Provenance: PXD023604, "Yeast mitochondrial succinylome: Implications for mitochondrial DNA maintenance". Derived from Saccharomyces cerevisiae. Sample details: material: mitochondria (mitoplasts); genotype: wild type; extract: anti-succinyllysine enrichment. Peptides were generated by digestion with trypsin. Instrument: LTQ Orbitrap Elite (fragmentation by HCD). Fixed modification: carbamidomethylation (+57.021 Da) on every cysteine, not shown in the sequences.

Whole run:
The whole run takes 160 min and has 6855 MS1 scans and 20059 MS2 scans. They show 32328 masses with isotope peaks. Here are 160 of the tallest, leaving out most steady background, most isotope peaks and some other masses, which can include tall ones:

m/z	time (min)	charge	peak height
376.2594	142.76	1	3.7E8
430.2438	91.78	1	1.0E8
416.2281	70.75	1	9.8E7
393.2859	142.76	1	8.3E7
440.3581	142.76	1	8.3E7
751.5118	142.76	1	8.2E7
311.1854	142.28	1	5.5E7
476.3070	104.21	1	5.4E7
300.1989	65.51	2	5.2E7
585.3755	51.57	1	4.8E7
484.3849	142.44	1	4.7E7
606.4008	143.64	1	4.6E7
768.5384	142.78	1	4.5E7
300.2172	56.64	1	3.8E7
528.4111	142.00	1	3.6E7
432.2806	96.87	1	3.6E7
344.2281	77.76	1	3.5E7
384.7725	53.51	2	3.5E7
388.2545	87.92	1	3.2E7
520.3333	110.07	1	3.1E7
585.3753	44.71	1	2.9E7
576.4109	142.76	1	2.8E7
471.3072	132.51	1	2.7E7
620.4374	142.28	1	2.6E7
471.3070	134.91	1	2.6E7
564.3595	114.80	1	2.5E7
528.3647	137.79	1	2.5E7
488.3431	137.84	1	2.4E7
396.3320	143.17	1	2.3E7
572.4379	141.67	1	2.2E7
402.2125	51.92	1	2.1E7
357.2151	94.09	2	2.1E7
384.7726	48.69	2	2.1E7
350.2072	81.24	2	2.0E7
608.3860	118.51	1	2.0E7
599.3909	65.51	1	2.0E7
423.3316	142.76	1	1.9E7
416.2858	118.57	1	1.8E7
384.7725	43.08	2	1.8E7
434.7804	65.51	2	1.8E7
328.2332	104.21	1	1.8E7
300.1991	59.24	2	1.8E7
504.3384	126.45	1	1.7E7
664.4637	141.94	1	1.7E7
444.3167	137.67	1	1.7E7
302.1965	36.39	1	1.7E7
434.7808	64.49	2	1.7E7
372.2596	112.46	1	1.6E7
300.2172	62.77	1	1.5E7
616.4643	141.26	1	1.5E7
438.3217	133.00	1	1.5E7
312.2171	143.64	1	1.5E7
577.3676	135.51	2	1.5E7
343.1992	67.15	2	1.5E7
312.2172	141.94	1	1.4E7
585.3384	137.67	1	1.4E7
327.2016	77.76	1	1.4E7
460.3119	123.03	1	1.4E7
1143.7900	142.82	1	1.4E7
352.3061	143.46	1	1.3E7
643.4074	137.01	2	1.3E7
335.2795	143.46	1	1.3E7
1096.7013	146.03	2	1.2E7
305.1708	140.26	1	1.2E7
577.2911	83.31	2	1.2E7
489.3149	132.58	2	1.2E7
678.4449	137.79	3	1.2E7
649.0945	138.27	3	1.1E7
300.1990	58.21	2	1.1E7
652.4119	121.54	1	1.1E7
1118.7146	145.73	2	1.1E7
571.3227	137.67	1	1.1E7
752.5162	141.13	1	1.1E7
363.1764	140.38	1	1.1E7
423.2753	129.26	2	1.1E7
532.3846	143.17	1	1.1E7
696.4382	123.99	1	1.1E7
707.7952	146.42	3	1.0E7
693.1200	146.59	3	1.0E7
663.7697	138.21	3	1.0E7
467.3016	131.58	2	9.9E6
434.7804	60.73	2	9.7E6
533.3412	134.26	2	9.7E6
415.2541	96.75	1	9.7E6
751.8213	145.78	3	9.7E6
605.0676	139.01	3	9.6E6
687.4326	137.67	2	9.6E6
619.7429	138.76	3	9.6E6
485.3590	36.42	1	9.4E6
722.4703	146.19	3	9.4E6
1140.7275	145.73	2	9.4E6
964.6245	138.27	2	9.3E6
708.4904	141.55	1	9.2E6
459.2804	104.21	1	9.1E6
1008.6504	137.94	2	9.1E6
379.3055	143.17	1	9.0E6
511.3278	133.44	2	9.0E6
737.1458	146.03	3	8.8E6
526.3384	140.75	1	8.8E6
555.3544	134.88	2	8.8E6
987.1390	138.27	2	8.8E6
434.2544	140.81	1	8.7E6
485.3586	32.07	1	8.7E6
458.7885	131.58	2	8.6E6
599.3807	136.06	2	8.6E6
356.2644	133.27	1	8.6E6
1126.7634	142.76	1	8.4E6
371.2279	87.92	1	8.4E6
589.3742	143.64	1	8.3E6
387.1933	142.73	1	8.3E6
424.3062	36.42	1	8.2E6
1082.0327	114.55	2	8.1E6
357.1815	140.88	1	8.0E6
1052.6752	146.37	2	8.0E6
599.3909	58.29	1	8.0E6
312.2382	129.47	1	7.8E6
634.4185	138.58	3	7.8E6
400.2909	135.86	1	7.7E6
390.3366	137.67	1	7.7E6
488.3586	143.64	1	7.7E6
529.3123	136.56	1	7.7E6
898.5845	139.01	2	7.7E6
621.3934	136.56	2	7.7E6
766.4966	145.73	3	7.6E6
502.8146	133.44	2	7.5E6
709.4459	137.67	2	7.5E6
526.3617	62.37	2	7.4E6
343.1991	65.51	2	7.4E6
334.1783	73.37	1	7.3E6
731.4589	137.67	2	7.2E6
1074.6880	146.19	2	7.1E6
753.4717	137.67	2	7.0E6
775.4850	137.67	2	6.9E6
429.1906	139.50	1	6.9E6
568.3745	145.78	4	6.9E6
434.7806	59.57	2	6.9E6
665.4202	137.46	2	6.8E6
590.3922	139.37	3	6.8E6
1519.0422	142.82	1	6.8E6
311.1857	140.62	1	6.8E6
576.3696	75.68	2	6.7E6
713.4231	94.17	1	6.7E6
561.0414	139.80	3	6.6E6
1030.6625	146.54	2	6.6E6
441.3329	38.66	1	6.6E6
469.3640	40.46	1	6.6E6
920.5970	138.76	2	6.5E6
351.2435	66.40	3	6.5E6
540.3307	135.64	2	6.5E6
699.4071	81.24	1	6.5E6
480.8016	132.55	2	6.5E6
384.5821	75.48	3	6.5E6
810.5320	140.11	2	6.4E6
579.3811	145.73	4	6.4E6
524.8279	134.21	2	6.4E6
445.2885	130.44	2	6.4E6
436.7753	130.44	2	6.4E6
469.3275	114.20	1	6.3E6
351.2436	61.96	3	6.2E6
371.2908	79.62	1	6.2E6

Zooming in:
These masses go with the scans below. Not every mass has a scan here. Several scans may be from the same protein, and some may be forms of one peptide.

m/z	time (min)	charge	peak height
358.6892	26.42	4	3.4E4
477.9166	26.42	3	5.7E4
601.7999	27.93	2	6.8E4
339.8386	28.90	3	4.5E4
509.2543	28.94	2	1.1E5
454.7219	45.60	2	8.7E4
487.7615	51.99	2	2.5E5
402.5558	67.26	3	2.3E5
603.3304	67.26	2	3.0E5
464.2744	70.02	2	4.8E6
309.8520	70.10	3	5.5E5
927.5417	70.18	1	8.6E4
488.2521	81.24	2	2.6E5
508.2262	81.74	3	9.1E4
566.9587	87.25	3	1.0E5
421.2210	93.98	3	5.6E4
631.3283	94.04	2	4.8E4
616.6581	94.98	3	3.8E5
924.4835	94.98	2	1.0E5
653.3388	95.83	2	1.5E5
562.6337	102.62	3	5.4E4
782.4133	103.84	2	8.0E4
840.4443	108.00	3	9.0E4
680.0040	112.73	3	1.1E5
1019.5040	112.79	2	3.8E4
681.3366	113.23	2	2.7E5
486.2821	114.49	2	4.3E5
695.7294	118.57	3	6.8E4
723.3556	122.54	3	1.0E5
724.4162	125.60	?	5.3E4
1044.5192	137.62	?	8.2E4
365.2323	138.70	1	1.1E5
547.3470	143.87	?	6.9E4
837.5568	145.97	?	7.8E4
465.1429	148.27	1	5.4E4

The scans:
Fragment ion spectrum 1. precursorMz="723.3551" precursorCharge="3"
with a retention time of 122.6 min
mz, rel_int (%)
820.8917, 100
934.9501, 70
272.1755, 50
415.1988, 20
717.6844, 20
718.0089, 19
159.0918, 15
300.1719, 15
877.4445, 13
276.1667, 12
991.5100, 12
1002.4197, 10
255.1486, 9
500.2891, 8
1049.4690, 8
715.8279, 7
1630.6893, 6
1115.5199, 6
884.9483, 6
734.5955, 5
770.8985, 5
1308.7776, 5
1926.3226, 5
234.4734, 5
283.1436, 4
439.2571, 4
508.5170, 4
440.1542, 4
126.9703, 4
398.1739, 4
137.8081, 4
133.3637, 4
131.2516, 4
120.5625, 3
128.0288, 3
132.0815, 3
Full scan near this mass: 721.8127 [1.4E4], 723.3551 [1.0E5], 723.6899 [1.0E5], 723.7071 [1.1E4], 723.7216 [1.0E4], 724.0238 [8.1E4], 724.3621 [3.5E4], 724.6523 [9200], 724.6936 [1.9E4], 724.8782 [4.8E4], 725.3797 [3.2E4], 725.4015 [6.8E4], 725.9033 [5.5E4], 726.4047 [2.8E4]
Assignment: WIDLPISK[Succinyl]IEEESHDTR, probability 0.90
Protein: NADH-cytochrome b5 reductase 2 (MCR1, P36060)
Matched peaks: Imm-W 159.0918; a2 272.1755; y2 276.1667; b2 300.1719; b3 415.1988; internal IDLP 439.2571; y11++ 715.8279; precursor-NH3+++ 717.6844; y14++ 877.4445; y15++ 934.9501; y8 1002.4197

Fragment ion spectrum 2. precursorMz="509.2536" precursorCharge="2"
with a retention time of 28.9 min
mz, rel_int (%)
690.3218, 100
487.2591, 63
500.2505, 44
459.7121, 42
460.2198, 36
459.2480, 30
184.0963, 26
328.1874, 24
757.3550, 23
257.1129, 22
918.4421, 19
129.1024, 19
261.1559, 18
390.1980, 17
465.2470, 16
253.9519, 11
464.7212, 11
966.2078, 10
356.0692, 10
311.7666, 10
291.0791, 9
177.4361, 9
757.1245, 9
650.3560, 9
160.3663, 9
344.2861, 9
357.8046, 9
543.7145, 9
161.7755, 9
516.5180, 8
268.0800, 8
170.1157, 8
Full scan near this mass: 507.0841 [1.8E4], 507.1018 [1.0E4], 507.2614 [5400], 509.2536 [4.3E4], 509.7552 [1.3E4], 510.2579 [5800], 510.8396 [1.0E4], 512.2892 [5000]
Assignment: VK[Succinyl]HYEGGK, probability 0.90
Protein: NADH-cytochrome b5 reductase 2 (MCR1, P36060)
Matched peaks: y1-H2O 129.1024; y3 261.1559; b2 328.1874; y4 390.1980; b3 465.2470; precursor-H2O++ 500.2505; y6 690.3218; b5 757.3550; y7 918.4421

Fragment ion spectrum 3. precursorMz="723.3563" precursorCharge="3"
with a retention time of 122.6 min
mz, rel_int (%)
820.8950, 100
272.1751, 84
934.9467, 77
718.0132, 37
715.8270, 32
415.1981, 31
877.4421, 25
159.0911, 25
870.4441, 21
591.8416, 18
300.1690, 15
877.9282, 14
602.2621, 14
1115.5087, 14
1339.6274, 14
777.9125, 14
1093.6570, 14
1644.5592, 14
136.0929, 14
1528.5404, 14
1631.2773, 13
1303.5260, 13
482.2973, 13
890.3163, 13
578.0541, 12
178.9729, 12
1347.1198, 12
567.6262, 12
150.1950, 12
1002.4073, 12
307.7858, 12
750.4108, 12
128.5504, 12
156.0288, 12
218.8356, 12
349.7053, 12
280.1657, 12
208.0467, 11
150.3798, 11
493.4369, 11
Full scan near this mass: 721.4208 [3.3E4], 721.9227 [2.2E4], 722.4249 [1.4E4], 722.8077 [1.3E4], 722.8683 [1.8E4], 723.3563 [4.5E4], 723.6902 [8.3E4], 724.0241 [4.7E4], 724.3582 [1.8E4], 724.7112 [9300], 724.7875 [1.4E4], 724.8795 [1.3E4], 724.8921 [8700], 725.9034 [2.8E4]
The same precursor as scan 1 and at about the same time. Recurring here: scan 1's b2, b3, y8, y11++, y14++ and y15++.
Assignment: WIDLPISK[Succinyl]IEEESHDTR, probability 0.90
Protein: NADH-cytochrome b5 reductase 2 (MCR1, P36060)
Matched peaks: Imm-W 159.0911; a2 272.1751; b2 300.1690; b3 415.1981; y11++ 715.8270; b13++ 820.8950; y14++ 877.4421; y15++ 934.9467; y8 1002.4073; y9 1115.5087

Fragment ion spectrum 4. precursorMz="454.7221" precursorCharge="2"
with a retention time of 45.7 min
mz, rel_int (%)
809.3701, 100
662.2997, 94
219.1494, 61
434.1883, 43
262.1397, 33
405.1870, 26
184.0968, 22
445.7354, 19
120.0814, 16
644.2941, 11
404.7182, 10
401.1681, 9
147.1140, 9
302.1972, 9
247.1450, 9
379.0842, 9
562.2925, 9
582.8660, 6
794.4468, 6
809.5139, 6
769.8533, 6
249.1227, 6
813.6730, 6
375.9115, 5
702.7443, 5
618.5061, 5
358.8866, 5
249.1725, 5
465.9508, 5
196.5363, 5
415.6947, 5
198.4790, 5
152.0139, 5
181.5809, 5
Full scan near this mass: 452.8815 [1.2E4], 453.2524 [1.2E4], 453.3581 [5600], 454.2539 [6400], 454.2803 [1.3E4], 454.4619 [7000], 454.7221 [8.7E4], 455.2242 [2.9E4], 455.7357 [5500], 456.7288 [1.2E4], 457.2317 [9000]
Assignment: VFK[Succinyl]GDDK, probability 0.98
Protein: NADH-cytochrome b5 reductase 2 (MCR1, P36060)
Matched peaks: Imm-F 120.0814; y1 147.1140; a2 219.1494; b2 247.1450; y2 262.1397; internal K[Succinyl]GD 401.1681; y6++ 405.1870; y4 434.1883; y5-H2O 644.2941; y5 662.2997; y6 809.3701

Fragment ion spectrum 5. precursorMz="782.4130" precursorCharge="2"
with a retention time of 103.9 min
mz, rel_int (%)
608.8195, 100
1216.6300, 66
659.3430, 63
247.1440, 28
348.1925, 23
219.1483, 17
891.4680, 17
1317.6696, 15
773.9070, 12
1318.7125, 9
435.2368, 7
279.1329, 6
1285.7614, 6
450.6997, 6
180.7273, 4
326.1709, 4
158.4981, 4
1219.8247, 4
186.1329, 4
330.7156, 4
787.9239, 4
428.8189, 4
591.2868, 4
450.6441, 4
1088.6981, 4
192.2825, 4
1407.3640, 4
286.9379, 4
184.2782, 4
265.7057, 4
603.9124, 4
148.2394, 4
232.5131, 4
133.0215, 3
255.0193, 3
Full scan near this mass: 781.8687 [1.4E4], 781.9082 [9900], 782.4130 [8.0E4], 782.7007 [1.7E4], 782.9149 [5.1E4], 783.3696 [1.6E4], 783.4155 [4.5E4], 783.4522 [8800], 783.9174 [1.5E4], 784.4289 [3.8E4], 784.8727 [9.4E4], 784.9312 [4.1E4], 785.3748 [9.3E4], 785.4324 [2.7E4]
Assignment: FVTPK[Succinyl]GSNVVRPY, probability 0.40 / none of these, probability 0.60
Protein: NADH-cytochrome b5 reductase 2 (MCR1, P36060), if the peptide is right
Matched peaks: a2 219.1483; b2 247.1440; y2 279.1329; internal PK[Succinyl] 326.1709; b3 348.1925; y3 435.2368; y10++ 608.8195; y11++ 659.3430; y8 891.4680; y10 1216.6300; y11 1317.6696

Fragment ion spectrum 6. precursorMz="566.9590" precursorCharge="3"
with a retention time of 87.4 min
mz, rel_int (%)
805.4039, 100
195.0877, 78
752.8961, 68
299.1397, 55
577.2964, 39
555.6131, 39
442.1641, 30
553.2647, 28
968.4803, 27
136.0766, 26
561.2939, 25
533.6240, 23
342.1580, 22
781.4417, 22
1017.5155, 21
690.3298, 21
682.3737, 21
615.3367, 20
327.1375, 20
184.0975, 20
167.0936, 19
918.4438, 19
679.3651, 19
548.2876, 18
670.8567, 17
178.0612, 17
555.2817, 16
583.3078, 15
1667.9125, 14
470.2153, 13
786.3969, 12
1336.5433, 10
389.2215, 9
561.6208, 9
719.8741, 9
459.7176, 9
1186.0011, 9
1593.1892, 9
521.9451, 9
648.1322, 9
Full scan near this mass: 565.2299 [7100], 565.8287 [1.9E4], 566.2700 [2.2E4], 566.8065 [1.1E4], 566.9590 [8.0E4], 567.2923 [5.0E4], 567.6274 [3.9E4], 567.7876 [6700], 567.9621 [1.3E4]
Assignment: GHFQLVVK[Succinyl]HYEGGK, probability 0.98
Protein: NADH-cytochrome b5 reductase 2 (MCR1, P36060)
Matched peaks: Imm-Y 136.0766; a2 167.0936; b2 195.0877; b3 342.1580; internal FQL 389.2215; y7++ 459.7176; b4 470.2153; y5 553.2647; precursor-NH3+++ 561.2939; b5 583.3078; y10++ 615.3367; y11-NH3++ 670.8567; y11++ 679.3651; b6 682.3737; y6 690.3298; b11++ 719.8741; y12++ 752.8961; b7 781.4417; y7 918.4438; y8 1017.5155

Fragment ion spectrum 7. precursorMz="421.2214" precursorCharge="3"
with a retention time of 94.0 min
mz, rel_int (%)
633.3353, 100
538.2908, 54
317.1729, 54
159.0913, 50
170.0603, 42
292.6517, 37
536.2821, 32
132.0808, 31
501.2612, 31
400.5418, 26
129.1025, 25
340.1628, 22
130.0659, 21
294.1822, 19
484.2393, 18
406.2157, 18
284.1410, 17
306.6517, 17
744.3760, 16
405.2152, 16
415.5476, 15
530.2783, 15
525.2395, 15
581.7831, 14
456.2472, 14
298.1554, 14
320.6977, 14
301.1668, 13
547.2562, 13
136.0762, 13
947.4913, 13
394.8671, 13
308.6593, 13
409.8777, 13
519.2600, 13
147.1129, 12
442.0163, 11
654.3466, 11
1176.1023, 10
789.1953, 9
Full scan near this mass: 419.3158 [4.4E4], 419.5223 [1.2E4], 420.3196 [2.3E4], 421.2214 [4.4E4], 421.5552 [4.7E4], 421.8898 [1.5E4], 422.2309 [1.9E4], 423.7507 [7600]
Assignment: WKWQPNQFK, probability 0.99
Protein: NADH-cytochrome b5 reductase 2 (MCR1, P36060)
Matched peaks: y1-H2O 129.1025; y1 147.1129; Imm-W 159.0913; y2 294.1822; b2-NH3 298.1554; b4-NH3++ 306.6517; y5-NH3++ 308.6593; y5++ 317.1729; internal QPN 340.1628; y3-NH3 405.2152; precursor-NH3+++ 415.5476; b3-NH3 484.2393; b3 501.2612; y4-NH3 519.2600; y4 536.2821; y8++ 538.2908; y5 633.3353; y6-NH3 744.3760

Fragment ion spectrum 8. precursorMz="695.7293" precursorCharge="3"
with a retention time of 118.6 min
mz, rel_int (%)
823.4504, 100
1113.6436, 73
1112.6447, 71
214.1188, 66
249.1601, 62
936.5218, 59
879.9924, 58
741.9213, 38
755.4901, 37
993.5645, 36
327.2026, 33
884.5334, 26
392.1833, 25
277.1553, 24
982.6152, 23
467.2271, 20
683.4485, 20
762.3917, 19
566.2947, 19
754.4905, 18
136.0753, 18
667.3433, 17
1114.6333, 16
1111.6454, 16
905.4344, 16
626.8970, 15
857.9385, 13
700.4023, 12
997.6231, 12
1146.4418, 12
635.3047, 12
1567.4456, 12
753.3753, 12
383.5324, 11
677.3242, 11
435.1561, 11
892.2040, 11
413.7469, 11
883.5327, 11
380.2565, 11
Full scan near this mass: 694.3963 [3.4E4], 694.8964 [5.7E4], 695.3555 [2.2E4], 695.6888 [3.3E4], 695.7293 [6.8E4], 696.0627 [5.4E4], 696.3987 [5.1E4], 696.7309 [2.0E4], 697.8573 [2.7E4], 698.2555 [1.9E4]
Assignment: VNLLYGNK[Succinyl]TPQDILLRK, probability 0.80 / VNLLYGNKTPQDILLRK[Succinyl], probability 0.05
The fragments leave the site open.
Protein: NADH-cytochrome b5 reductase 2 (MCR1, P36060)
Matched peaks for the first candidate: Imm-Y 136.0753; b2 214.1188; b3 327.2026; y12++ 741.9213; y13++ 823.4504; y14++ 879.9924; y15++ 936.5218; y8 982.6152; y16++ 993.5645

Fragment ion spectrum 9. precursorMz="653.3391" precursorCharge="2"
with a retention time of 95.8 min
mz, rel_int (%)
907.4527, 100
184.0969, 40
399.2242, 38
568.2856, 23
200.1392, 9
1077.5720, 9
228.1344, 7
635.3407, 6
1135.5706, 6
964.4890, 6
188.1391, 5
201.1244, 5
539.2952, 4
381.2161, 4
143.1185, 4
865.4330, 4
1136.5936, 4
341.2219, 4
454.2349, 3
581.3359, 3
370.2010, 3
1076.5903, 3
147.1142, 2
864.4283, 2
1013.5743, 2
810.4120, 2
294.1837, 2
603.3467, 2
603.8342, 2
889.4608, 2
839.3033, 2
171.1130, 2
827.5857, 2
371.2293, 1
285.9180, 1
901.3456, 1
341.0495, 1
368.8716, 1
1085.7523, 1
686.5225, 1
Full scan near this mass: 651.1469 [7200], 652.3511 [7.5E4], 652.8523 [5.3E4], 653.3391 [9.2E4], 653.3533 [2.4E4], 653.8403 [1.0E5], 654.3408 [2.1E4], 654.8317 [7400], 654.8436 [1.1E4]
Assignment: GLK[Succinyl]PNDTVSFK, probability 0.90
Protein: NADH-cytochrome b5 reductase 2 (MCR1, P36060)
Matched peaks: a2 143.1185; y1 147.1142; b2 171.1130; internal TV 201.1244; y2 294.1837; a3 371.2293; y3 381.2161; b3 399.2242; y8++ 454.2349; y9++ 568.2856; y5 581.3359; y7 810.4120; y8-H2O 889.4608; y8 907.4527; y9 1135.5706

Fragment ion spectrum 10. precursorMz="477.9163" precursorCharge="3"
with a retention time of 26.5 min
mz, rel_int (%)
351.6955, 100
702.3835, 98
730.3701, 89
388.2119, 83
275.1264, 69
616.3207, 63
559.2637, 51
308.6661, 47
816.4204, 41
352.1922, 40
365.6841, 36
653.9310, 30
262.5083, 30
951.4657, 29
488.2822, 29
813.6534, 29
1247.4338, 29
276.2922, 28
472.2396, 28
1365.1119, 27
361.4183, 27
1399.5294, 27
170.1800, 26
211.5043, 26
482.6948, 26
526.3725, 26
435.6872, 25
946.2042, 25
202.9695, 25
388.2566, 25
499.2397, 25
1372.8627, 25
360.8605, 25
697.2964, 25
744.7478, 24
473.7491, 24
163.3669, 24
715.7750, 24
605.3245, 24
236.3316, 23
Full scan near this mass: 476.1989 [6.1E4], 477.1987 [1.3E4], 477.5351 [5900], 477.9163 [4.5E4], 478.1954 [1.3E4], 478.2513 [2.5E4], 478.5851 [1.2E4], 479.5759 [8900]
Assignment: HHIVENPNDKTK, probability 0.90
Protein: NADH-cytochrome b5 reductase 2 (MCR1, P36060)
Matched peaks: b2 275.1264; b5++ 308.6661; y6++ 351.6955; b6++ 365.6841; b3 388.2119; precursor-NH3+++ 472.2396; y5 605.3245; b5 616.3207; y6 702.3835; b6 730.3701; y7 816.4204

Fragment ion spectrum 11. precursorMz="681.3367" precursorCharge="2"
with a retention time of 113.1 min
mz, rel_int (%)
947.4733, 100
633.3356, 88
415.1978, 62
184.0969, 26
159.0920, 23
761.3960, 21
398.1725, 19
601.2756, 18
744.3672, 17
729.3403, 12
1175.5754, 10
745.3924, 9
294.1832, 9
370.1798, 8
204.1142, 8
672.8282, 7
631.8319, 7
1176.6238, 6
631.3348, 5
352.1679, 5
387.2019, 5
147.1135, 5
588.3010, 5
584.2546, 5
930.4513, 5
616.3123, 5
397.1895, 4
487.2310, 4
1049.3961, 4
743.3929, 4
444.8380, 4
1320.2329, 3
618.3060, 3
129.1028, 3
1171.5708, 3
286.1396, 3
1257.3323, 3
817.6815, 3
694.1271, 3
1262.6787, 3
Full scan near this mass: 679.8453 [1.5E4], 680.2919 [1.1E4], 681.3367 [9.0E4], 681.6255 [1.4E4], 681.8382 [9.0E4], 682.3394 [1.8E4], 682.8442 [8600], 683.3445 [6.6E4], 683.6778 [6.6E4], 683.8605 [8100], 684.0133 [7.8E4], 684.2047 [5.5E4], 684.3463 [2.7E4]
Relative to scan 7, this peptide measures about 100.02 Da heavier. Recurring here: scan 7's y1, y2 and y5. Shifted by that mass, divided by the ion's charge: that scan's b3 to 601.2756, y8++ to 588.3010.
Assignment: WK[Succinyl]WQPNQFK, probability 0.99
Protein: NADH-cytochrome b5 reductase 2 (MCR1, P36060)
Matched peaks: y1-H2O 129.1028; y1 147.1135; Imm-W 159.0920; y2 294.1832; a2 387.2019; b2-H2O 397.1895; b2-NH3 398.1725; b2 415.1978; internal PNQF 487.2310; b3-NH3 584.2546; y8++ 588.3010; b3 601.2756; y5-NH3 616.3123; y5 633.3356; precursor-NH3++ 672.8282; b4 729.3403; y6-NH3 744.3672; y6 761.3960; y7-NH3 930.4513; y7 947.4733; y8 1175.5754

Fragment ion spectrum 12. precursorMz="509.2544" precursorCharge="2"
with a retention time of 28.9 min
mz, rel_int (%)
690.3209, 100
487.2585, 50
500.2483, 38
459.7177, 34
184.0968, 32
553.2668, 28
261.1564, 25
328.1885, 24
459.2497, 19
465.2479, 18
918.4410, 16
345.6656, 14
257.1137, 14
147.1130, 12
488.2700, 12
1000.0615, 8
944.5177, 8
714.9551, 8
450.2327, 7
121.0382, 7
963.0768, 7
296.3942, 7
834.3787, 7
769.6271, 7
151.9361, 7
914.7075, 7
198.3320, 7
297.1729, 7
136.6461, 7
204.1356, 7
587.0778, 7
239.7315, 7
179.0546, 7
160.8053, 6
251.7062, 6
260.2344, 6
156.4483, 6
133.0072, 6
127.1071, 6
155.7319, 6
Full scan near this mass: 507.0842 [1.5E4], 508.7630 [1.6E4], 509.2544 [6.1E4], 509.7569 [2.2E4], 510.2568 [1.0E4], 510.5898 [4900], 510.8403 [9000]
Same precursor as scan 2 and at about the same time. The peaks in common include that scan's b2, b3, y3, y6 and y7.
Assignment: VK[Succinyl]HYEGGK, probability 0.90
Protein: NADH-cytochrome b5 reductase 2 (MCR1, P36060)
Matched peaks: y1 147.1130; y2 204.1356; y3 261.1564; b2 328.1885; y6++ 345.6656; y7++ 459.7177; b3 465.2479; precursor-H2O++ 500.2483; y5 553.2668; y6 690.3209; y7 918.4410

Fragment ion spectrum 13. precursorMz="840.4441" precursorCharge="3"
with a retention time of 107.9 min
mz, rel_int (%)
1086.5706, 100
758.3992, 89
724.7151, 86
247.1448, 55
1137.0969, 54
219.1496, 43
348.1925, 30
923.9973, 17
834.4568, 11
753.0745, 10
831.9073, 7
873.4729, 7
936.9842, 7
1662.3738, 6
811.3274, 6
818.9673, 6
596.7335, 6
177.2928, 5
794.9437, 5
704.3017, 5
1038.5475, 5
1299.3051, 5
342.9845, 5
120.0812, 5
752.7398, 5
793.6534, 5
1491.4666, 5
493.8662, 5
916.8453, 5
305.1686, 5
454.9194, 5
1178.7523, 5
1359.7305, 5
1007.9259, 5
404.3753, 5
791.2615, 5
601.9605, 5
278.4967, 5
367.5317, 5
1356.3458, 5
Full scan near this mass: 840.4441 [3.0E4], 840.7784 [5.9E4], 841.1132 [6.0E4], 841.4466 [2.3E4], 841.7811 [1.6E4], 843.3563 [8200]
Assignment: FVTPK[Succinyl]GSNVVRPYTPVSDLSQK, probability 0.60 / none of these, probability 0.40
Protein: NADH-cytochrome b5 reductase 2 (MCR1, P36060), if the peptide is right
Matched peaks: Imm-F 120.0812; a2 219.1496; b2 247.1448; b3 348.1925; y19+++ 724.7151; y7-H2O 758.3992; y14++ 794.9437; y8 873.4729; y17++ 923.9973; y19++ 1086.5706; y20++ 1137.0969

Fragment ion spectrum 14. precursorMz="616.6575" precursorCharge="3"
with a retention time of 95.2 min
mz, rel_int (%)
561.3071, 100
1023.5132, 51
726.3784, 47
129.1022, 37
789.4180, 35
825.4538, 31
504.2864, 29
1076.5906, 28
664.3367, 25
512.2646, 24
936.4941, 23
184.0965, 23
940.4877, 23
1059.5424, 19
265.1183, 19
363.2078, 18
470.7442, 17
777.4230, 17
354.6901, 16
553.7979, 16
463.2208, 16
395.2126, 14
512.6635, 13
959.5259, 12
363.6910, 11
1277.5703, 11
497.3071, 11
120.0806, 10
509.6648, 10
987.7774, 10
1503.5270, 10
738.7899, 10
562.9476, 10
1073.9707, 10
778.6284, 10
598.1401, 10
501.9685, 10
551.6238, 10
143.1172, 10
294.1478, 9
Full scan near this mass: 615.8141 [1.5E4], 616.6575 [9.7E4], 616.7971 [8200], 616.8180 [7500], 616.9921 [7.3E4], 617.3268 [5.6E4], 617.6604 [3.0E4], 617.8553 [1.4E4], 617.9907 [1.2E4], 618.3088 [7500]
Assignment: GLKPNDTVSFK[Succinyl]GPIM[Oxidation]K, probability 0.40 / none of these, probability 0.60
Protein: NADH-cytochrome b5 reductase 2 (MCR1, P36060), if the peptide is right
Matched peaks: Imm-F 120.0806; y1-H2O 129.1022; a2 143.1172; y2 294.1478; b7-H2O++ 354.6901; b7++ 363.6910; y6++ 395.2126; internal SFK[Succinyl] 463.2208; y5-CH4SO 497.3071; y4 504.2864; y8++ 512.2646; y5 561.3071; b12-NH3++ 664.3367; b7 726.3784; y6 789.4180; b8 825.4538; y7 936.4941; y8-CH4SO 959.5259; y8 1023.5132; b10 1059.5424

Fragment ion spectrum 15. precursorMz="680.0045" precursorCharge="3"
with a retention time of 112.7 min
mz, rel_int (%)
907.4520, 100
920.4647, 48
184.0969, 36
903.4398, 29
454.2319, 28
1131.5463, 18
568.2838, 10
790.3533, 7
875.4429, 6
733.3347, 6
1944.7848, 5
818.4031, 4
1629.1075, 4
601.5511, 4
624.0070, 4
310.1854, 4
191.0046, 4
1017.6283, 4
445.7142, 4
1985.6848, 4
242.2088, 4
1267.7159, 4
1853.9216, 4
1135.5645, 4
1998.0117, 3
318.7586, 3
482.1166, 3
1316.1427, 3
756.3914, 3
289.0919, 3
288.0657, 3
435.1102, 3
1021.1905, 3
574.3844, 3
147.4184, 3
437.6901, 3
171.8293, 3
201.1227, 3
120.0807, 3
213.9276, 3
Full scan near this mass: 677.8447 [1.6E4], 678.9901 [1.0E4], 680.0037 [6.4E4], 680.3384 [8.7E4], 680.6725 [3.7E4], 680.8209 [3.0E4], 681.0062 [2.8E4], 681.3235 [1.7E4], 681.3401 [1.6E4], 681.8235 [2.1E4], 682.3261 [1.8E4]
Relative to scan 9, the neutral mass is about 732.33 Da heavier. Shared peaks include scan 9's y8, y8++, y9 and y9++. Shifted by that mass: that scan's b2 to 903.4398 (b8 here), b3 to 1131.5463 (b9 here).
Assignment: M[Oxidation]TSHLFGLK[Succinyl]PNDTVSFK, probability 0.90
Protein: NADH-cytochrome b5 reductase 2 (MCR1, P36060)
Matched peaks: Imm-F 120.0807; internal TV 201.1227; y8-NH3++ 445.7142; y8++ 454.2319; y9++ 568.2838; b6 733.3347; b7 790.3533; a8 875.4429; b8 903.4398; y8 907.4520; b9 1131.5463; y9 1135.5645

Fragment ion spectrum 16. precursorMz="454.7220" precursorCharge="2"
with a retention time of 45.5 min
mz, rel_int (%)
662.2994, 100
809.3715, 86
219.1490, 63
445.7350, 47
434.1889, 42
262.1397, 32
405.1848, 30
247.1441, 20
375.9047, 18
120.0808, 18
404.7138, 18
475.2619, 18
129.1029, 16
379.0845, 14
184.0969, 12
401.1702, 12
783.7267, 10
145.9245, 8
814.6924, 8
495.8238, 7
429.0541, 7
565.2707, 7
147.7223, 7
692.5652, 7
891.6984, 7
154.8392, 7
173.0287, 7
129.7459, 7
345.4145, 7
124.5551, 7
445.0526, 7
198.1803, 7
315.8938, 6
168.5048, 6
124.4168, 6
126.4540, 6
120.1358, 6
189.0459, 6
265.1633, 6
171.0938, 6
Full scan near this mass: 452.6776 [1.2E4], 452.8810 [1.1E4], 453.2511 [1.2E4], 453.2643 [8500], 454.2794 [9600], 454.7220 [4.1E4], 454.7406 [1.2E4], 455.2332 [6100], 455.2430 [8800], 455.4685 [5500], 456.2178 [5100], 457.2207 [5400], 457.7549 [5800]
The same precursor as scan 4 and at about the same time. Shared peaks include scan 4's b2, y2, y4, y5, y6 and y6++.
Assignment: VFK[Succinyl]GDDK, probability 0.98
Protein: NADH-cytochrome b5 reductase 2 (MCR1, P36060)
Matched peaks: Imm-F 120.0808; y1-H2O 129.1029; a2 219.1490; b2 247.1441; y2 262.1397; internal K[Succinyl]GD 401.1702; y6++ 405.1848; y4 434.1889; y5 662.2994; y6 809.3715

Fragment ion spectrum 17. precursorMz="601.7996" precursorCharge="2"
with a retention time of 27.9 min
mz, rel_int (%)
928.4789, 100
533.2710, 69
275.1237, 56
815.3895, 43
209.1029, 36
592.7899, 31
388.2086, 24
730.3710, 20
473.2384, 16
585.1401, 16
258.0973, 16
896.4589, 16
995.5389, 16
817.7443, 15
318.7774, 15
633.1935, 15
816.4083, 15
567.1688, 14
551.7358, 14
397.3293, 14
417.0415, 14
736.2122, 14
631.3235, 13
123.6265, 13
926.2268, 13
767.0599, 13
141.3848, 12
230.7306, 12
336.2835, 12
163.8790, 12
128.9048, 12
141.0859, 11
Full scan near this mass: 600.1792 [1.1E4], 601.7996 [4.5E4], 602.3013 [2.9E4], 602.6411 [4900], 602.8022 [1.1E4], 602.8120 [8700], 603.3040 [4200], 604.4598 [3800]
Relative to scan 10, the neutral mass is about 229.14 Da lighter. Shared peaks include that scan's b2, b3 and b6. Shifted by that mass: that scan's y6 to 473.2384 (y4 here).
Assignment: HHIVENPNDK, probability 0.75 / none of these, probability 0.25
Protein: NADH-cytochrome b5 reductase 2 (MCR1, P36060), if the peptide is right
Matched peaks: b2 275.1237; b3 388.2086; y4 473.2384; y9++ 533.2710; precursor-H2O++ 592.7899; b6 730.3710; y7 815.3895; y8 928.4789

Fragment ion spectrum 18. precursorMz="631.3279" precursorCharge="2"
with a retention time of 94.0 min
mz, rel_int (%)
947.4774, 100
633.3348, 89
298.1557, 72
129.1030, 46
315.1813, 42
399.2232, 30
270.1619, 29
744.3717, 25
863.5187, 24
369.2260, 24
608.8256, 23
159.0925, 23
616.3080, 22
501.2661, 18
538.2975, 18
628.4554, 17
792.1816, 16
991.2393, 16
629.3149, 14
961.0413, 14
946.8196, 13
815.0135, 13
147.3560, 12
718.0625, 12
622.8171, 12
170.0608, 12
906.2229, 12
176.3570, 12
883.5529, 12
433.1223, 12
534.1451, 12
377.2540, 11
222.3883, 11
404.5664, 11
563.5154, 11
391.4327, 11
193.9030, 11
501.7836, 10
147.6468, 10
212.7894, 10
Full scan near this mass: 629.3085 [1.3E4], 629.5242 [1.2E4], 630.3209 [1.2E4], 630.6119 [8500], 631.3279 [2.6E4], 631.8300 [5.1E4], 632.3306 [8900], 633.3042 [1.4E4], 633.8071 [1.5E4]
The same neutral mass as scan 7, at another charge and at about the same time. Shared peaks include that scan's b3, y5 and y8++.
Assignment: WKWQPNQFK, probability 0.95
Protein: NADH-cytochrome b5 reductase 2 (MCR1, P36060)
Matched peaks: y1-H2O 129.1030; Imm-W 159.0925; b2-NH3 298.1557; b2 315.1813; b3 501.2661; y8++ 538.2975; y5-NH3 616.3080; precursor-NH3++ 622.8171; b4 629.3149; y5 633.3348; y6-NH3 744.3717; y7 947.4774

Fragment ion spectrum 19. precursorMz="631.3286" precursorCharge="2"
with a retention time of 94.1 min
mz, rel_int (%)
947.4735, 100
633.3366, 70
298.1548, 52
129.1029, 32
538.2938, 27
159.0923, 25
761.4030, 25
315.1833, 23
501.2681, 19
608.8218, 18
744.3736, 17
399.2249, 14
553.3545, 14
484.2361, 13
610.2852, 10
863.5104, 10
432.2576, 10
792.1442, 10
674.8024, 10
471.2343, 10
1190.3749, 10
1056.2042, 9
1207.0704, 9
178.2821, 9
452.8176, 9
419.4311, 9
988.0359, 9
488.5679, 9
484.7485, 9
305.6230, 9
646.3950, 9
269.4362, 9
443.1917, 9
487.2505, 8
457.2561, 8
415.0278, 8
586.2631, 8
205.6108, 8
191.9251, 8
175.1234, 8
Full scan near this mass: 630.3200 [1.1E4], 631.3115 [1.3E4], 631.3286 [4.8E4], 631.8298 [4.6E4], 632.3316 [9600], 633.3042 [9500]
The same neutral mass as scan 7, in a different charge state and at about the same time. Shared peaks include scan 7's b3, y5 and y8++.
Assignment: WKWQPNQFK, probability 0.99
Protein: NADH-cytochrome b5 reductase 2 (MCR1, P36060)
Matched peaks: y1-H2O 129.1029; Imm-W 159.0923; b2-NH3 298.1548; b2 315.1833; b3-NH3 484.2361; b7++ 484.7485; b3 501.2681; y8++ 538.2938; y5 633.3366; y6-NH3 744.3736; y6 761.4030; y7 947.4735

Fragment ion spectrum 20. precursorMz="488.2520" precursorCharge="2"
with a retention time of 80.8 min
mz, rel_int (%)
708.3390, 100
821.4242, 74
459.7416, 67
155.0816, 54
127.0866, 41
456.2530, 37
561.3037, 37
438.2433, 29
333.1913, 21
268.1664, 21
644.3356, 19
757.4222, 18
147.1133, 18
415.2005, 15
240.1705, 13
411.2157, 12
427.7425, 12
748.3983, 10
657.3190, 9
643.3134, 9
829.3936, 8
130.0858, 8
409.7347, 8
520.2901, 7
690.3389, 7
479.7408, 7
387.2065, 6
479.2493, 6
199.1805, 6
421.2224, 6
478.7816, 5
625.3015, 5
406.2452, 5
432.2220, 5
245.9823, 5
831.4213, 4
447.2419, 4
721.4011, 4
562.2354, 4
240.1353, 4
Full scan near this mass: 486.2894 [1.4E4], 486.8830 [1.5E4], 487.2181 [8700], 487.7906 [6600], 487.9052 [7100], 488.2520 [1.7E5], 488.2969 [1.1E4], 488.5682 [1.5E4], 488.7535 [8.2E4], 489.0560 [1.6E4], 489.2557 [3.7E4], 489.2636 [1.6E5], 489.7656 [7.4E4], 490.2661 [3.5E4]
Assignment: GPIM[Oxidation]K[Succinyl]WK, probability 0.99
Protein: NADH-cytochrome b5 reductase 2 (MCR1, P36060)
Matched peaks: a2 127.0866; y1-NH3 130.0858; y1 147.1133; b2 155.0816; a3 240.1705; b3 268.1664; y2 333.1913; a4 387.2065; y5++ 411.2157; b4 415.2005; y6-CH4SO++ 427.7425; precursor-CH4SO++ 456.2530; y6++ 459.7416; precursor-H2O++ 479.2493; precursor-NH3++ 479.7408; y3 561.3037; internal M[Oxidation]K[Succinyl]W 562.2354; b5-H2O 625.3015; b5 643.3134; y4 708.3390; y5-CH4SO 757.4222; y5 821.4242; b6 829.3936

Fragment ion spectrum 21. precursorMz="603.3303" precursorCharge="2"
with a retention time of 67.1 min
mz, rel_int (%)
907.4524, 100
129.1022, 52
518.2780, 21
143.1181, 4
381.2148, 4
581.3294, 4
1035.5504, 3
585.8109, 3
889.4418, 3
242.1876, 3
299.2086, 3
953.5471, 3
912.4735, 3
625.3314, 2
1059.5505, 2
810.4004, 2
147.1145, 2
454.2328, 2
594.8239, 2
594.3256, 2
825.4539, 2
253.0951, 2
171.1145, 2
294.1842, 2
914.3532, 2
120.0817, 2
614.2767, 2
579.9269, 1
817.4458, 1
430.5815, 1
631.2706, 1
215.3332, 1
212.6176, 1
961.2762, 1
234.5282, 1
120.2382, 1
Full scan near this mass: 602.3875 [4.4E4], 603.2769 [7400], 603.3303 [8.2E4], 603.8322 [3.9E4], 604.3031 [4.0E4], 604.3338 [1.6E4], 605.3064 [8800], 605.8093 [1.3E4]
Compared with scan 9, the neutral mass is about 100.02 Da lighter. Shared peaks include scan 9's b2, y1, y2, y3, y5, y7, y8 and y8++. Shifted by that mass, divided by the ion's charge: scan 9's b3 to 299.2086, y9 to 1035.5504, y9++ to 518.2780.
Assignment: GLKPNDTVSFK, probability 0.99
Protein: NADH-cytochrome b5 reductase 2 (MCR1, P36060)
Matched peaks: Imm-F 120.0817; y1-H2O 129.1022; a2 143.1181; y1 147.1145; b2 171.1145; internal LK 242.1876; y2 294.1842; b3 299.2086; y3 381.2148; y8++ 454.2328; y9++ 518.2780; y5 581.3294; precursor-H2O++ 594.3256; precursor-NH3++ 594.8239; internal PNDTVS 614.2767; b6 625.3314; y7 810.4004; b8 825.4539; y8-H2O 889.4418; y8 907.4524; b9 912.4735; y9 1035.5504; b10 1059.5505

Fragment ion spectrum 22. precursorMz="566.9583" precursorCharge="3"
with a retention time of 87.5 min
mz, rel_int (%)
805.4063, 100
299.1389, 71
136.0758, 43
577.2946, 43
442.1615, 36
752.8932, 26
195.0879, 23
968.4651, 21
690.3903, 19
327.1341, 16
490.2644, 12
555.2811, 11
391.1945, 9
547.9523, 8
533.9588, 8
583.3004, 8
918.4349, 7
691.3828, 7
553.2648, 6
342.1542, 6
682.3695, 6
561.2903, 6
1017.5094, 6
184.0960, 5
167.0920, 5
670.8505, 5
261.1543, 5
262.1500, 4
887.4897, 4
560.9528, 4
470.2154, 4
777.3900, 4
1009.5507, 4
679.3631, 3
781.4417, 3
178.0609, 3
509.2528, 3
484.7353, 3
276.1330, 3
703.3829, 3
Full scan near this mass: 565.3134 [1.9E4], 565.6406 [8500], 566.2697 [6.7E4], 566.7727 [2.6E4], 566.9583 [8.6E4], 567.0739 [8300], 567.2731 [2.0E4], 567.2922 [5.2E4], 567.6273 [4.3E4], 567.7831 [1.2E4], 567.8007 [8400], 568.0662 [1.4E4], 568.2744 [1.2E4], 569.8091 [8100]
Same precursor as scan 6 and at about the same time. Recurring here: scan 6's b5, b6, b7, y5, y7, y8, y11++ and y12++.
Assignment: GHFQLVVK[Succinyl]HYEGGK, probability 0.99
Protein: NADH-cytochrome b5 reductase 2 (MCR1, P36060)
Matched peaks: Imm-Y 136.0758; a2 167.0920; b2 195.0879; y3 261.1543; b3 342.1542; b4 470.2154; y8++ 509.2528; y13+++ 547.9523; y5 553.2648; precursor-H2O+++ 560.9528; precursor-NH3+++ 561.2903; b5 583.3004; y11-NH3++ 670.8505; y11++ 679.3631; b6 682.3695; y12++ 752.8932; b7 781.4417; y7 918.4349; b8 1009.5507; y8 1017.5094

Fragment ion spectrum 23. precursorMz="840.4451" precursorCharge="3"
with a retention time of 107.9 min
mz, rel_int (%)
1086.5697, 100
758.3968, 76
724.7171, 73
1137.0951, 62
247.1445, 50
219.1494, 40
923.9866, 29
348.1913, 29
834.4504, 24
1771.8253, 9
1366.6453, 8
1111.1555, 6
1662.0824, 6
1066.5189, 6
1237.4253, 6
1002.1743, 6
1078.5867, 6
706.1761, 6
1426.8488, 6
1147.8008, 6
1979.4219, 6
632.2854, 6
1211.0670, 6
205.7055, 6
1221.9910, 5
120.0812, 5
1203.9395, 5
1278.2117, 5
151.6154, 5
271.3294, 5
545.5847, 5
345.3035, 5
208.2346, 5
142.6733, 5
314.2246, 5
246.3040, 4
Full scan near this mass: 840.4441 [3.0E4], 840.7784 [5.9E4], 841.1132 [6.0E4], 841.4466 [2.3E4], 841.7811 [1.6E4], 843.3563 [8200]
Assignment: FVTPK[Succinyl]GSNVVRPYTPVSDLSQK, probability 0.60 / none of these, probability 0.40
Protein: NADH-cytochrome b5 reductase 2 (MCR1, P36060), if the peptide is right
Matched peaks: Imm-F 120.0812; a2 219.1494; b2 247.1445; b3 348.1913; y19+++ 724.7171; y20+++ 758.3968; y17++ 923.9866; y19++ 1086.5697; y20++ 1137.0951

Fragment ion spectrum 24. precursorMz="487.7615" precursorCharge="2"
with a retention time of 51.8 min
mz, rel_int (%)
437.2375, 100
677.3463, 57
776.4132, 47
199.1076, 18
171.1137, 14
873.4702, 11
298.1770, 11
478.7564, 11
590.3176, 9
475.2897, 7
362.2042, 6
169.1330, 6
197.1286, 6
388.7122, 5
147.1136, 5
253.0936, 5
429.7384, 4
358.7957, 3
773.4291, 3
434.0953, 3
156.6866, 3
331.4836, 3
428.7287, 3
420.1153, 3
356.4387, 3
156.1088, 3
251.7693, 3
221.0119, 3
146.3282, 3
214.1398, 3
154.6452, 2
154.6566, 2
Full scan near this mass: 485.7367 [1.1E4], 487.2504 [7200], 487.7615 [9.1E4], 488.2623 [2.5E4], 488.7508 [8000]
Assignment: TPVSDLSQK, probability 0.99
Protein: NADH-cytochrome b5 reductase 2 (MCR1, P36060)
Matched peaks: y1 147.1136; internal PV-CO 169.1330; a2 171.1137; internal PV 197.1286; b2 199.1076; b3 298.1770; y3 362.2042; y7++ 388.7122; y8-NH3++ 428.7287; y8++ 437.2375; y4 475.2897; precursor-H2O++ 478.7564; y5 590.3176; y6 677.3463; y7 776.4132; y8 873.4702

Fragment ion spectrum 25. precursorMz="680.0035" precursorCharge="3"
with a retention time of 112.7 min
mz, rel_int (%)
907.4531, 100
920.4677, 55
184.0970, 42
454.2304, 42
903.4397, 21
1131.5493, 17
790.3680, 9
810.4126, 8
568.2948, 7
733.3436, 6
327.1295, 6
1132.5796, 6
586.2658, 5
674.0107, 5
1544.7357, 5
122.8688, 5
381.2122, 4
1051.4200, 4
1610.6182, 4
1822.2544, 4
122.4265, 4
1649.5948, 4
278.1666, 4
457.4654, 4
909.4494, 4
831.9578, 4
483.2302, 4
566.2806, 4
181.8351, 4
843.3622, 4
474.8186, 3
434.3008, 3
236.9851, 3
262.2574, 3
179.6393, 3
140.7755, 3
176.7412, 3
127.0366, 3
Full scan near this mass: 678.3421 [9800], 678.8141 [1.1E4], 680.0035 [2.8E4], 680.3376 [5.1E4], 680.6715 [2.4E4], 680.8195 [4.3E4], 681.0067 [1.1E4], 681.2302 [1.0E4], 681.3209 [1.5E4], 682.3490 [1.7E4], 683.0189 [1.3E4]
The same precursor as scan 15 and at about the same time. Recurring here: scan 15's b6, b7, b8, b9, y8, y8++ and y9++.
Assignment: M[Oxidation]TSHLFGLK[Succinyl]PNDTVSFK, probability 0.90
Protein: NADH-cytochrome b5 reductase 2 (MCR1, P36060)
Matched peaks: internal PND 327.1295; y3 381.2122; y8++ 454.2304; b9++ 566.2806; y9++ 568.2948; b5 586.2658; precursor-H2O+++ 674.0107; b6 733.3436; b7 790.3680; y7 810.4126; b8 903.4397; y8 907.4531; b9 1131.5493

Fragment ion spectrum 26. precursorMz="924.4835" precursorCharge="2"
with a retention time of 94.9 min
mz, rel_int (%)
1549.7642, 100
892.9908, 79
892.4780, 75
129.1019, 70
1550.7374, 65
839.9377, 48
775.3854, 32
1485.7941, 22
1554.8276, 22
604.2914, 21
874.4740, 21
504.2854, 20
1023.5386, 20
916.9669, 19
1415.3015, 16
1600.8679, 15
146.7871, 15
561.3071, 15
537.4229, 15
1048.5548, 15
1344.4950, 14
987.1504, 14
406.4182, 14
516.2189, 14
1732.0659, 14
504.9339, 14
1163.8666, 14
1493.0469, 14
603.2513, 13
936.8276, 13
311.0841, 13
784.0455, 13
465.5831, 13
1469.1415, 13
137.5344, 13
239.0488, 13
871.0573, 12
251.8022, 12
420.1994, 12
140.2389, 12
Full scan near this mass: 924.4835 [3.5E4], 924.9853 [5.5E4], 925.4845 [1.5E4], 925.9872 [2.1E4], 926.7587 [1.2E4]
Assignment: GLKPNDTVSFK[Succinyl]GPIM[Oxidation]K, probability 0.40 / none of these, probability 0.60
Protein: NADH-cytochrome b5 reductase 2 (MCR1, P36060), if the peptide is right
Matched peaks: y1-H2O 129.1019; y4 504.2854; y5 561.3071; y13++ 775.3854; y13 1549.7642; b14 1554.8276

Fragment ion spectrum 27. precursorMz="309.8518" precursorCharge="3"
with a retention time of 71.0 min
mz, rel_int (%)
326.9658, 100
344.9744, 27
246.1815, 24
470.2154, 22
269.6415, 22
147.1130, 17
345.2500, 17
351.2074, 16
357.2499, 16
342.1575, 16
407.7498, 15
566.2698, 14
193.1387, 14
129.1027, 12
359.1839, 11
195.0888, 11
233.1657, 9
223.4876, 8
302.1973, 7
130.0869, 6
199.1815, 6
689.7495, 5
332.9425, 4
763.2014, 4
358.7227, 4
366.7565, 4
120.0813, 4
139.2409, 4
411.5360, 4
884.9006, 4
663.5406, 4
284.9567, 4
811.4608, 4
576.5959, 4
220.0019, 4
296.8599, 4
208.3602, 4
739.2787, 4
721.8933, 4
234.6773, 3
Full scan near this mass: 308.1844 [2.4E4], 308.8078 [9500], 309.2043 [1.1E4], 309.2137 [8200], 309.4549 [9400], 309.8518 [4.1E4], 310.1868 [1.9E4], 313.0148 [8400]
Compared with scan 22, the neutral mass is about 771.32 Da lighter. The peaks in common include scan 22's b2, b3 and b4. Moved by the same mass: scan 22's y7 to 147.1130 (y1 here).
Assignment: GHFQLVVK, probability 0.99
Protein: NADH-cytochrome b5 reductase 2 (MCR1, P36060)
Matched peaks: Imm-F 120.0813; y1-H2O 129.1027; y1-NH3 130.0869; y1 147.1130; b2 195.0888; y2 246.1815; b3 342.1575; y3 345.2500; y6-NH3++ 358.7227; b4 470.2154; b5-NH3 566.2698

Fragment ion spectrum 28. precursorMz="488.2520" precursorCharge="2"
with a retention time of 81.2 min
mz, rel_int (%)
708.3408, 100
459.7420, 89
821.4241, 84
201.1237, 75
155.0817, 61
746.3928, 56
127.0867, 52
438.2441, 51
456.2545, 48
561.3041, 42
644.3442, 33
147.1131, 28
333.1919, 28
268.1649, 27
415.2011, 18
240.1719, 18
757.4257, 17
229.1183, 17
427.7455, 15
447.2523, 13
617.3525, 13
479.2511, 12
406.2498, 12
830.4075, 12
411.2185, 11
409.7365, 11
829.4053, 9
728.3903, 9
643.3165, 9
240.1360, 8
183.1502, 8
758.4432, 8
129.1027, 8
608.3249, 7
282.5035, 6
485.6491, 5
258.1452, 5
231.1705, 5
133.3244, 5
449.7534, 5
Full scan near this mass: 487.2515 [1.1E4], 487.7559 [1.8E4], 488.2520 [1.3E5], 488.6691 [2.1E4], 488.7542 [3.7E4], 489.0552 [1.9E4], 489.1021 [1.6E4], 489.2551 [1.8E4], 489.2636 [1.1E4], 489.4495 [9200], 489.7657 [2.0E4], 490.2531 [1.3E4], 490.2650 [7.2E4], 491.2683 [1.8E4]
Same precursor as scan 20 and at about the same time. Shared peaks include that scan's b5, y1, y2, y3, y4, y5, y5++ and y6++.
Assignment: GPIM[Oxidation]K[Succinyl]WK, probability 0.99
Protein: NADH-cytochrome b5 reductase 2 (MCR1, P36060)
Matched peaks: a2 127.0867; y1-H2O 129.1027; y1 147.1131; b2 155.0817; a3 240.1719; b3 268.1649; y2 333.1919; y5++ 411.2185; b4 415.2011; y6-CH4SO++ 427.7455; precursor-CH4SO++ 456.2545; y6++ 459.7420; precursor-H2O++ 479.2511; y3 561.3041; b5 643.3165; y4-CH4SO 644.3442; y4 708.3408; y5-CH4SO 757.4257; y5 821.4241

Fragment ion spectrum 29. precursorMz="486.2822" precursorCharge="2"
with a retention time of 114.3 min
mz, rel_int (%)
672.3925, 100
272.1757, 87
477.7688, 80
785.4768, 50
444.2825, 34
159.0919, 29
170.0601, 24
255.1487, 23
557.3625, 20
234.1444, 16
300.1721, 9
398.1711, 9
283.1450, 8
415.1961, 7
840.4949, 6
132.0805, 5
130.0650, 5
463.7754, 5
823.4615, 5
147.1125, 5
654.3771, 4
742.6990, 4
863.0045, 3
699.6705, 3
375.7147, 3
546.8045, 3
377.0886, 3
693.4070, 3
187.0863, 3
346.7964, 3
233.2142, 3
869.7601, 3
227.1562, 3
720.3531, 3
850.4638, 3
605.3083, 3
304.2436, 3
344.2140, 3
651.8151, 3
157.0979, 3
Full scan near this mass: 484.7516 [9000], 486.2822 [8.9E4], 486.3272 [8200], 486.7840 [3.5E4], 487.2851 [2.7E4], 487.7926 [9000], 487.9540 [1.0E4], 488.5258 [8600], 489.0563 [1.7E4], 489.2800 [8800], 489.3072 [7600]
Assignment: WIDLPISK, probability 0.99
Protein: NADH-cytochrome b5 reductase 2 (MCR1, P36060)
Matched peaks: y1 147.1125; Imm-W 159.0919; y2 234.1444; a2 272.1757; b2 300.1721; b3 415.1961; y4 444.2825; precursor-NH3++ 477.7688; y5 557.3625; y6-H2O 654.3771; y6 672.3925; y7 785.4768

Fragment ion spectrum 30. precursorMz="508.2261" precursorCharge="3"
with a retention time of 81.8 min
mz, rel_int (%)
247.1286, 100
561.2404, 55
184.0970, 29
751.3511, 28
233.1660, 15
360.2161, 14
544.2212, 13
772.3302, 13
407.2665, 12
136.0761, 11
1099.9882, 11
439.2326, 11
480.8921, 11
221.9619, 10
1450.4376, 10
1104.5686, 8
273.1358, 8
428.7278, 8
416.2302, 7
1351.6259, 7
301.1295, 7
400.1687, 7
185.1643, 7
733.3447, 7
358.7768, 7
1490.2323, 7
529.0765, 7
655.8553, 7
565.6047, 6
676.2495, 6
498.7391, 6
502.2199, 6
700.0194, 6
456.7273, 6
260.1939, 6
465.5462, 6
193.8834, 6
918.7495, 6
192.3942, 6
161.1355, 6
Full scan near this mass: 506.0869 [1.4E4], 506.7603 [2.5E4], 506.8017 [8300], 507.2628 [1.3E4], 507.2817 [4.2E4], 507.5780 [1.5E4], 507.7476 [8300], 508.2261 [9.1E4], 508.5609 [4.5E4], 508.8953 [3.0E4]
Assignment: HYEGGK[Succinyl]M[Oxidation]TSHLF, probability 0.40 / none of these, probability 0.60
Protein: NADH-cytochrome b5 reductase 2 (MCR1, P36060), if the peptide is right
Matched peaks: Imm-Y 136.0761; a2 273.1358; b2 301.1295; y3 416.2302; precursor-H2O+++ 502.2199; b5 544.2212; y6-H2O 733.3447; y6 751.3511; b6 772.3302

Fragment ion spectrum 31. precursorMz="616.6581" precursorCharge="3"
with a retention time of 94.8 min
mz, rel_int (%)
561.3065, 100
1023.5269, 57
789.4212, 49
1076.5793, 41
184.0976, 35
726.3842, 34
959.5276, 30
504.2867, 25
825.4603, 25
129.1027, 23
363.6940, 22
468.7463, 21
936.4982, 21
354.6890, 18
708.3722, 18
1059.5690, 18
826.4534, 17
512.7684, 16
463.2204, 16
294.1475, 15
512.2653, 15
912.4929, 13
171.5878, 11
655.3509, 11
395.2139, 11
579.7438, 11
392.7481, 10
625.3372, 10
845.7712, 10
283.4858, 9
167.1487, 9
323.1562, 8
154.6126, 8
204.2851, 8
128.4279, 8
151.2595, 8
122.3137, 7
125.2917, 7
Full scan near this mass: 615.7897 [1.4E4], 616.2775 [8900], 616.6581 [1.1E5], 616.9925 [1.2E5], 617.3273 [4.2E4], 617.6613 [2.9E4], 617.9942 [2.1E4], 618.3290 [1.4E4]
Against scan 21, this peptide measures about 642.31 Da heavier. Shared peaks include scan 21's b6, b8 and b9. Moved by the same mass: scan 21's y1 to 789.4212 (y6 here), y2 to 936.4982 (y7 here), y3 to 1023.5269 (y8 here).
Assignment: GLKPNDTVSFK[Succinyl]GPIM[Oxidation]K, probability 0.90
Protein: NADH-cytochrome b5 reductase 2 (MCR1, P36060)
Matched peaks: y1-H2O 129.1027; y2 294.1475; b7-H2O++ 354.6890; b7++ 363.6940; y6++ 395.2139; internal SFK[Succinyl] 463.2204; y7++ 468.7463; y4 504.2867; y8++ 512.2653; y8++ isotope 512.7684; y5 561.3065; b6 625.3372; b7-H2O 708.3722; b7 726.3842; y6 789.4212; b8 825.4603; b9 912.4929; y7 936.4982; y8-CH4SO 959.5276; y8 1023.5269

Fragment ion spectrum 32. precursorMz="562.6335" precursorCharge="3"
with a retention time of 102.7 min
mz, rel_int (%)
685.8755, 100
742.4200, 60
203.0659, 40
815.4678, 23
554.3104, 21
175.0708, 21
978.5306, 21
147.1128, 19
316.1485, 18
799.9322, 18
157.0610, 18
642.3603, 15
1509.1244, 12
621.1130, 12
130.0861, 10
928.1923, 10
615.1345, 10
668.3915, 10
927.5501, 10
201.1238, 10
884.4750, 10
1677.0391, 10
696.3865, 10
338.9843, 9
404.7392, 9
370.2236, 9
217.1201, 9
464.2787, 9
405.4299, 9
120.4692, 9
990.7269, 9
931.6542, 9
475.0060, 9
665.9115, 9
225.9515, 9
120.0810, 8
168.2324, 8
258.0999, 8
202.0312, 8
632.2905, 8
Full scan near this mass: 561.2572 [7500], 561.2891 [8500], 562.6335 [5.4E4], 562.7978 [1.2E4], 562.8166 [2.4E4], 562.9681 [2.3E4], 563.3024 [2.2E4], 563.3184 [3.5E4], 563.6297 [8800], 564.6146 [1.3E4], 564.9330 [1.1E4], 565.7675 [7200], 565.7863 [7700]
Assignment: SDLSQK[Succinyl]GHFQLVVK, probability 0.40 / none of these, probability 0.60
Protein: NADH-cytochrome b5 reductase 2 (MCR1, P36060), if the peptide is right
Matched peaks: Imm-F 120.0810; y1-NH3 130.0861; y1 147.1128; a2 175.0708; internal LS 201.1238; b2 203.0659; b3 316.1485; y8++ 464.2787; y10++ 642.3603; y11++ 685.8755; y12++ 742.4200; y13++ 799.9322; y8 927.5501

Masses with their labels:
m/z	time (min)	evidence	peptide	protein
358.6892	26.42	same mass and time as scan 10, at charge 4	HHIVENPNDKTK	MCR1
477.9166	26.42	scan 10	HHIVENPNDKTK	MCR1
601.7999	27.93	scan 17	HHIVENPNDK (uncertain)	MCR1, if the peptide is right
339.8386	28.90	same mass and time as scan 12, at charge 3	VK[Succinyl]HYEGGK	MCR1
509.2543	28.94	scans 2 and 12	VK[Succinyl]HYEGGK	MCR1
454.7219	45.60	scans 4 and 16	VFK[Succinyl]GDDK	MCR1
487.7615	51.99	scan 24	TPVSDLSQK	MCR1
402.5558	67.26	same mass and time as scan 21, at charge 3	GLKPNDTVSFK	MCR1
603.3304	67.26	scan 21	GLKPNDTVSFK	MCR1
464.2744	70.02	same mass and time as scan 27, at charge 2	GHFQLVVK	MCR1
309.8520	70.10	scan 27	GHFQLVVK	MCR1
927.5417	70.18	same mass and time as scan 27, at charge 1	GHFQLVVK	MCR1
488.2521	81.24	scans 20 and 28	GPIM[Oxidation]K[Succinyl]WK	MCR1
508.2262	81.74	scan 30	HYEGGK[Succinyl]M[Oxidation]TSHLF (only a guess)	MCR1, if the peptide is right
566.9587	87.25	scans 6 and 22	GHFQLVVK[Succinyl]HYEGGK	MCR1
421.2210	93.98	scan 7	WKWQPNQFK	MCR1
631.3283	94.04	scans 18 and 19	WKWQPNQFK	MCR1
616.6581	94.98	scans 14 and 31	GLKPNDTVSFK[Succinyl]GPIM[Oxidation]K	MCR1
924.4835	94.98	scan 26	GLKPNDTVSFK[Succinyl]GPIM[Oxidation]K (only a guess)	MCR1, if the peptide is right
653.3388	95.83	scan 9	GLK[Succinyl]PNDTVSFK	MCR1
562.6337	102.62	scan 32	SDLSQK[Succinyl]GHFQLVVK (only a guess)	MCR1, if the peptide is right
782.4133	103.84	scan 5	FVTPK[Succinyl]GSNVVRPY (only a guess)	MCR1, if the peptide is right
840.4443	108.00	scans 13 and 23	FVTPK[Succinyl]GSNVVRPYTPVSDLSQK (uncertain)	MCR1, if the peptide is right
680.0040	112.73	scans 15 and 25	M[Oxidation]TSHLFGLK[Succinyl]PNDTVSFK	MCR1
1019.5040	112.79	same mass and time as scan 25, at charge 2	M[Oxidation]TSHLFGLK[Succinyl]PNDTVSFK	MCR1
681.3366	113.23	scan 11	WK[Succinyl]WQPNQFK	MCR1
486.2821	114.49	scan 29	WIDLPISK	MCR1
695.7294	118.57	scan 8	VNLLYGNK[Succinyl]TPQDILLRK (site uncertain)	MCR1
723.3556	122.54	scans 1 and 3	WIDLPISK[Succinyl]IEEESHDTR	MCR1
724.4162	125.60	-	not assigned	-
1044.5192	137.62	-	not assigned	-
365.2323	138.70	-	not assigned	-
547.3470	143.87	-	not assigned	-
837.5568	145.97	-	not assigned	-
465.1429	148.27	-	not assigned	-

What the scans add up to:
- Scans 1, 2, 3, 4, 6, 7, 8, 9, 10, 11, 12, 15, 16, 18, 19, 20, 21, 22, 24, 25, 27, 28, 29 and 31: 14 peptides of NADH-cytochrome b5 reductase 2 (MCR1, P36060). These scans cover residues 46-69, 107-160 and 179-207 of its 302 residues. Scans 5, 13, 14, 17, 23, 26, 30 and 32 may belong here too.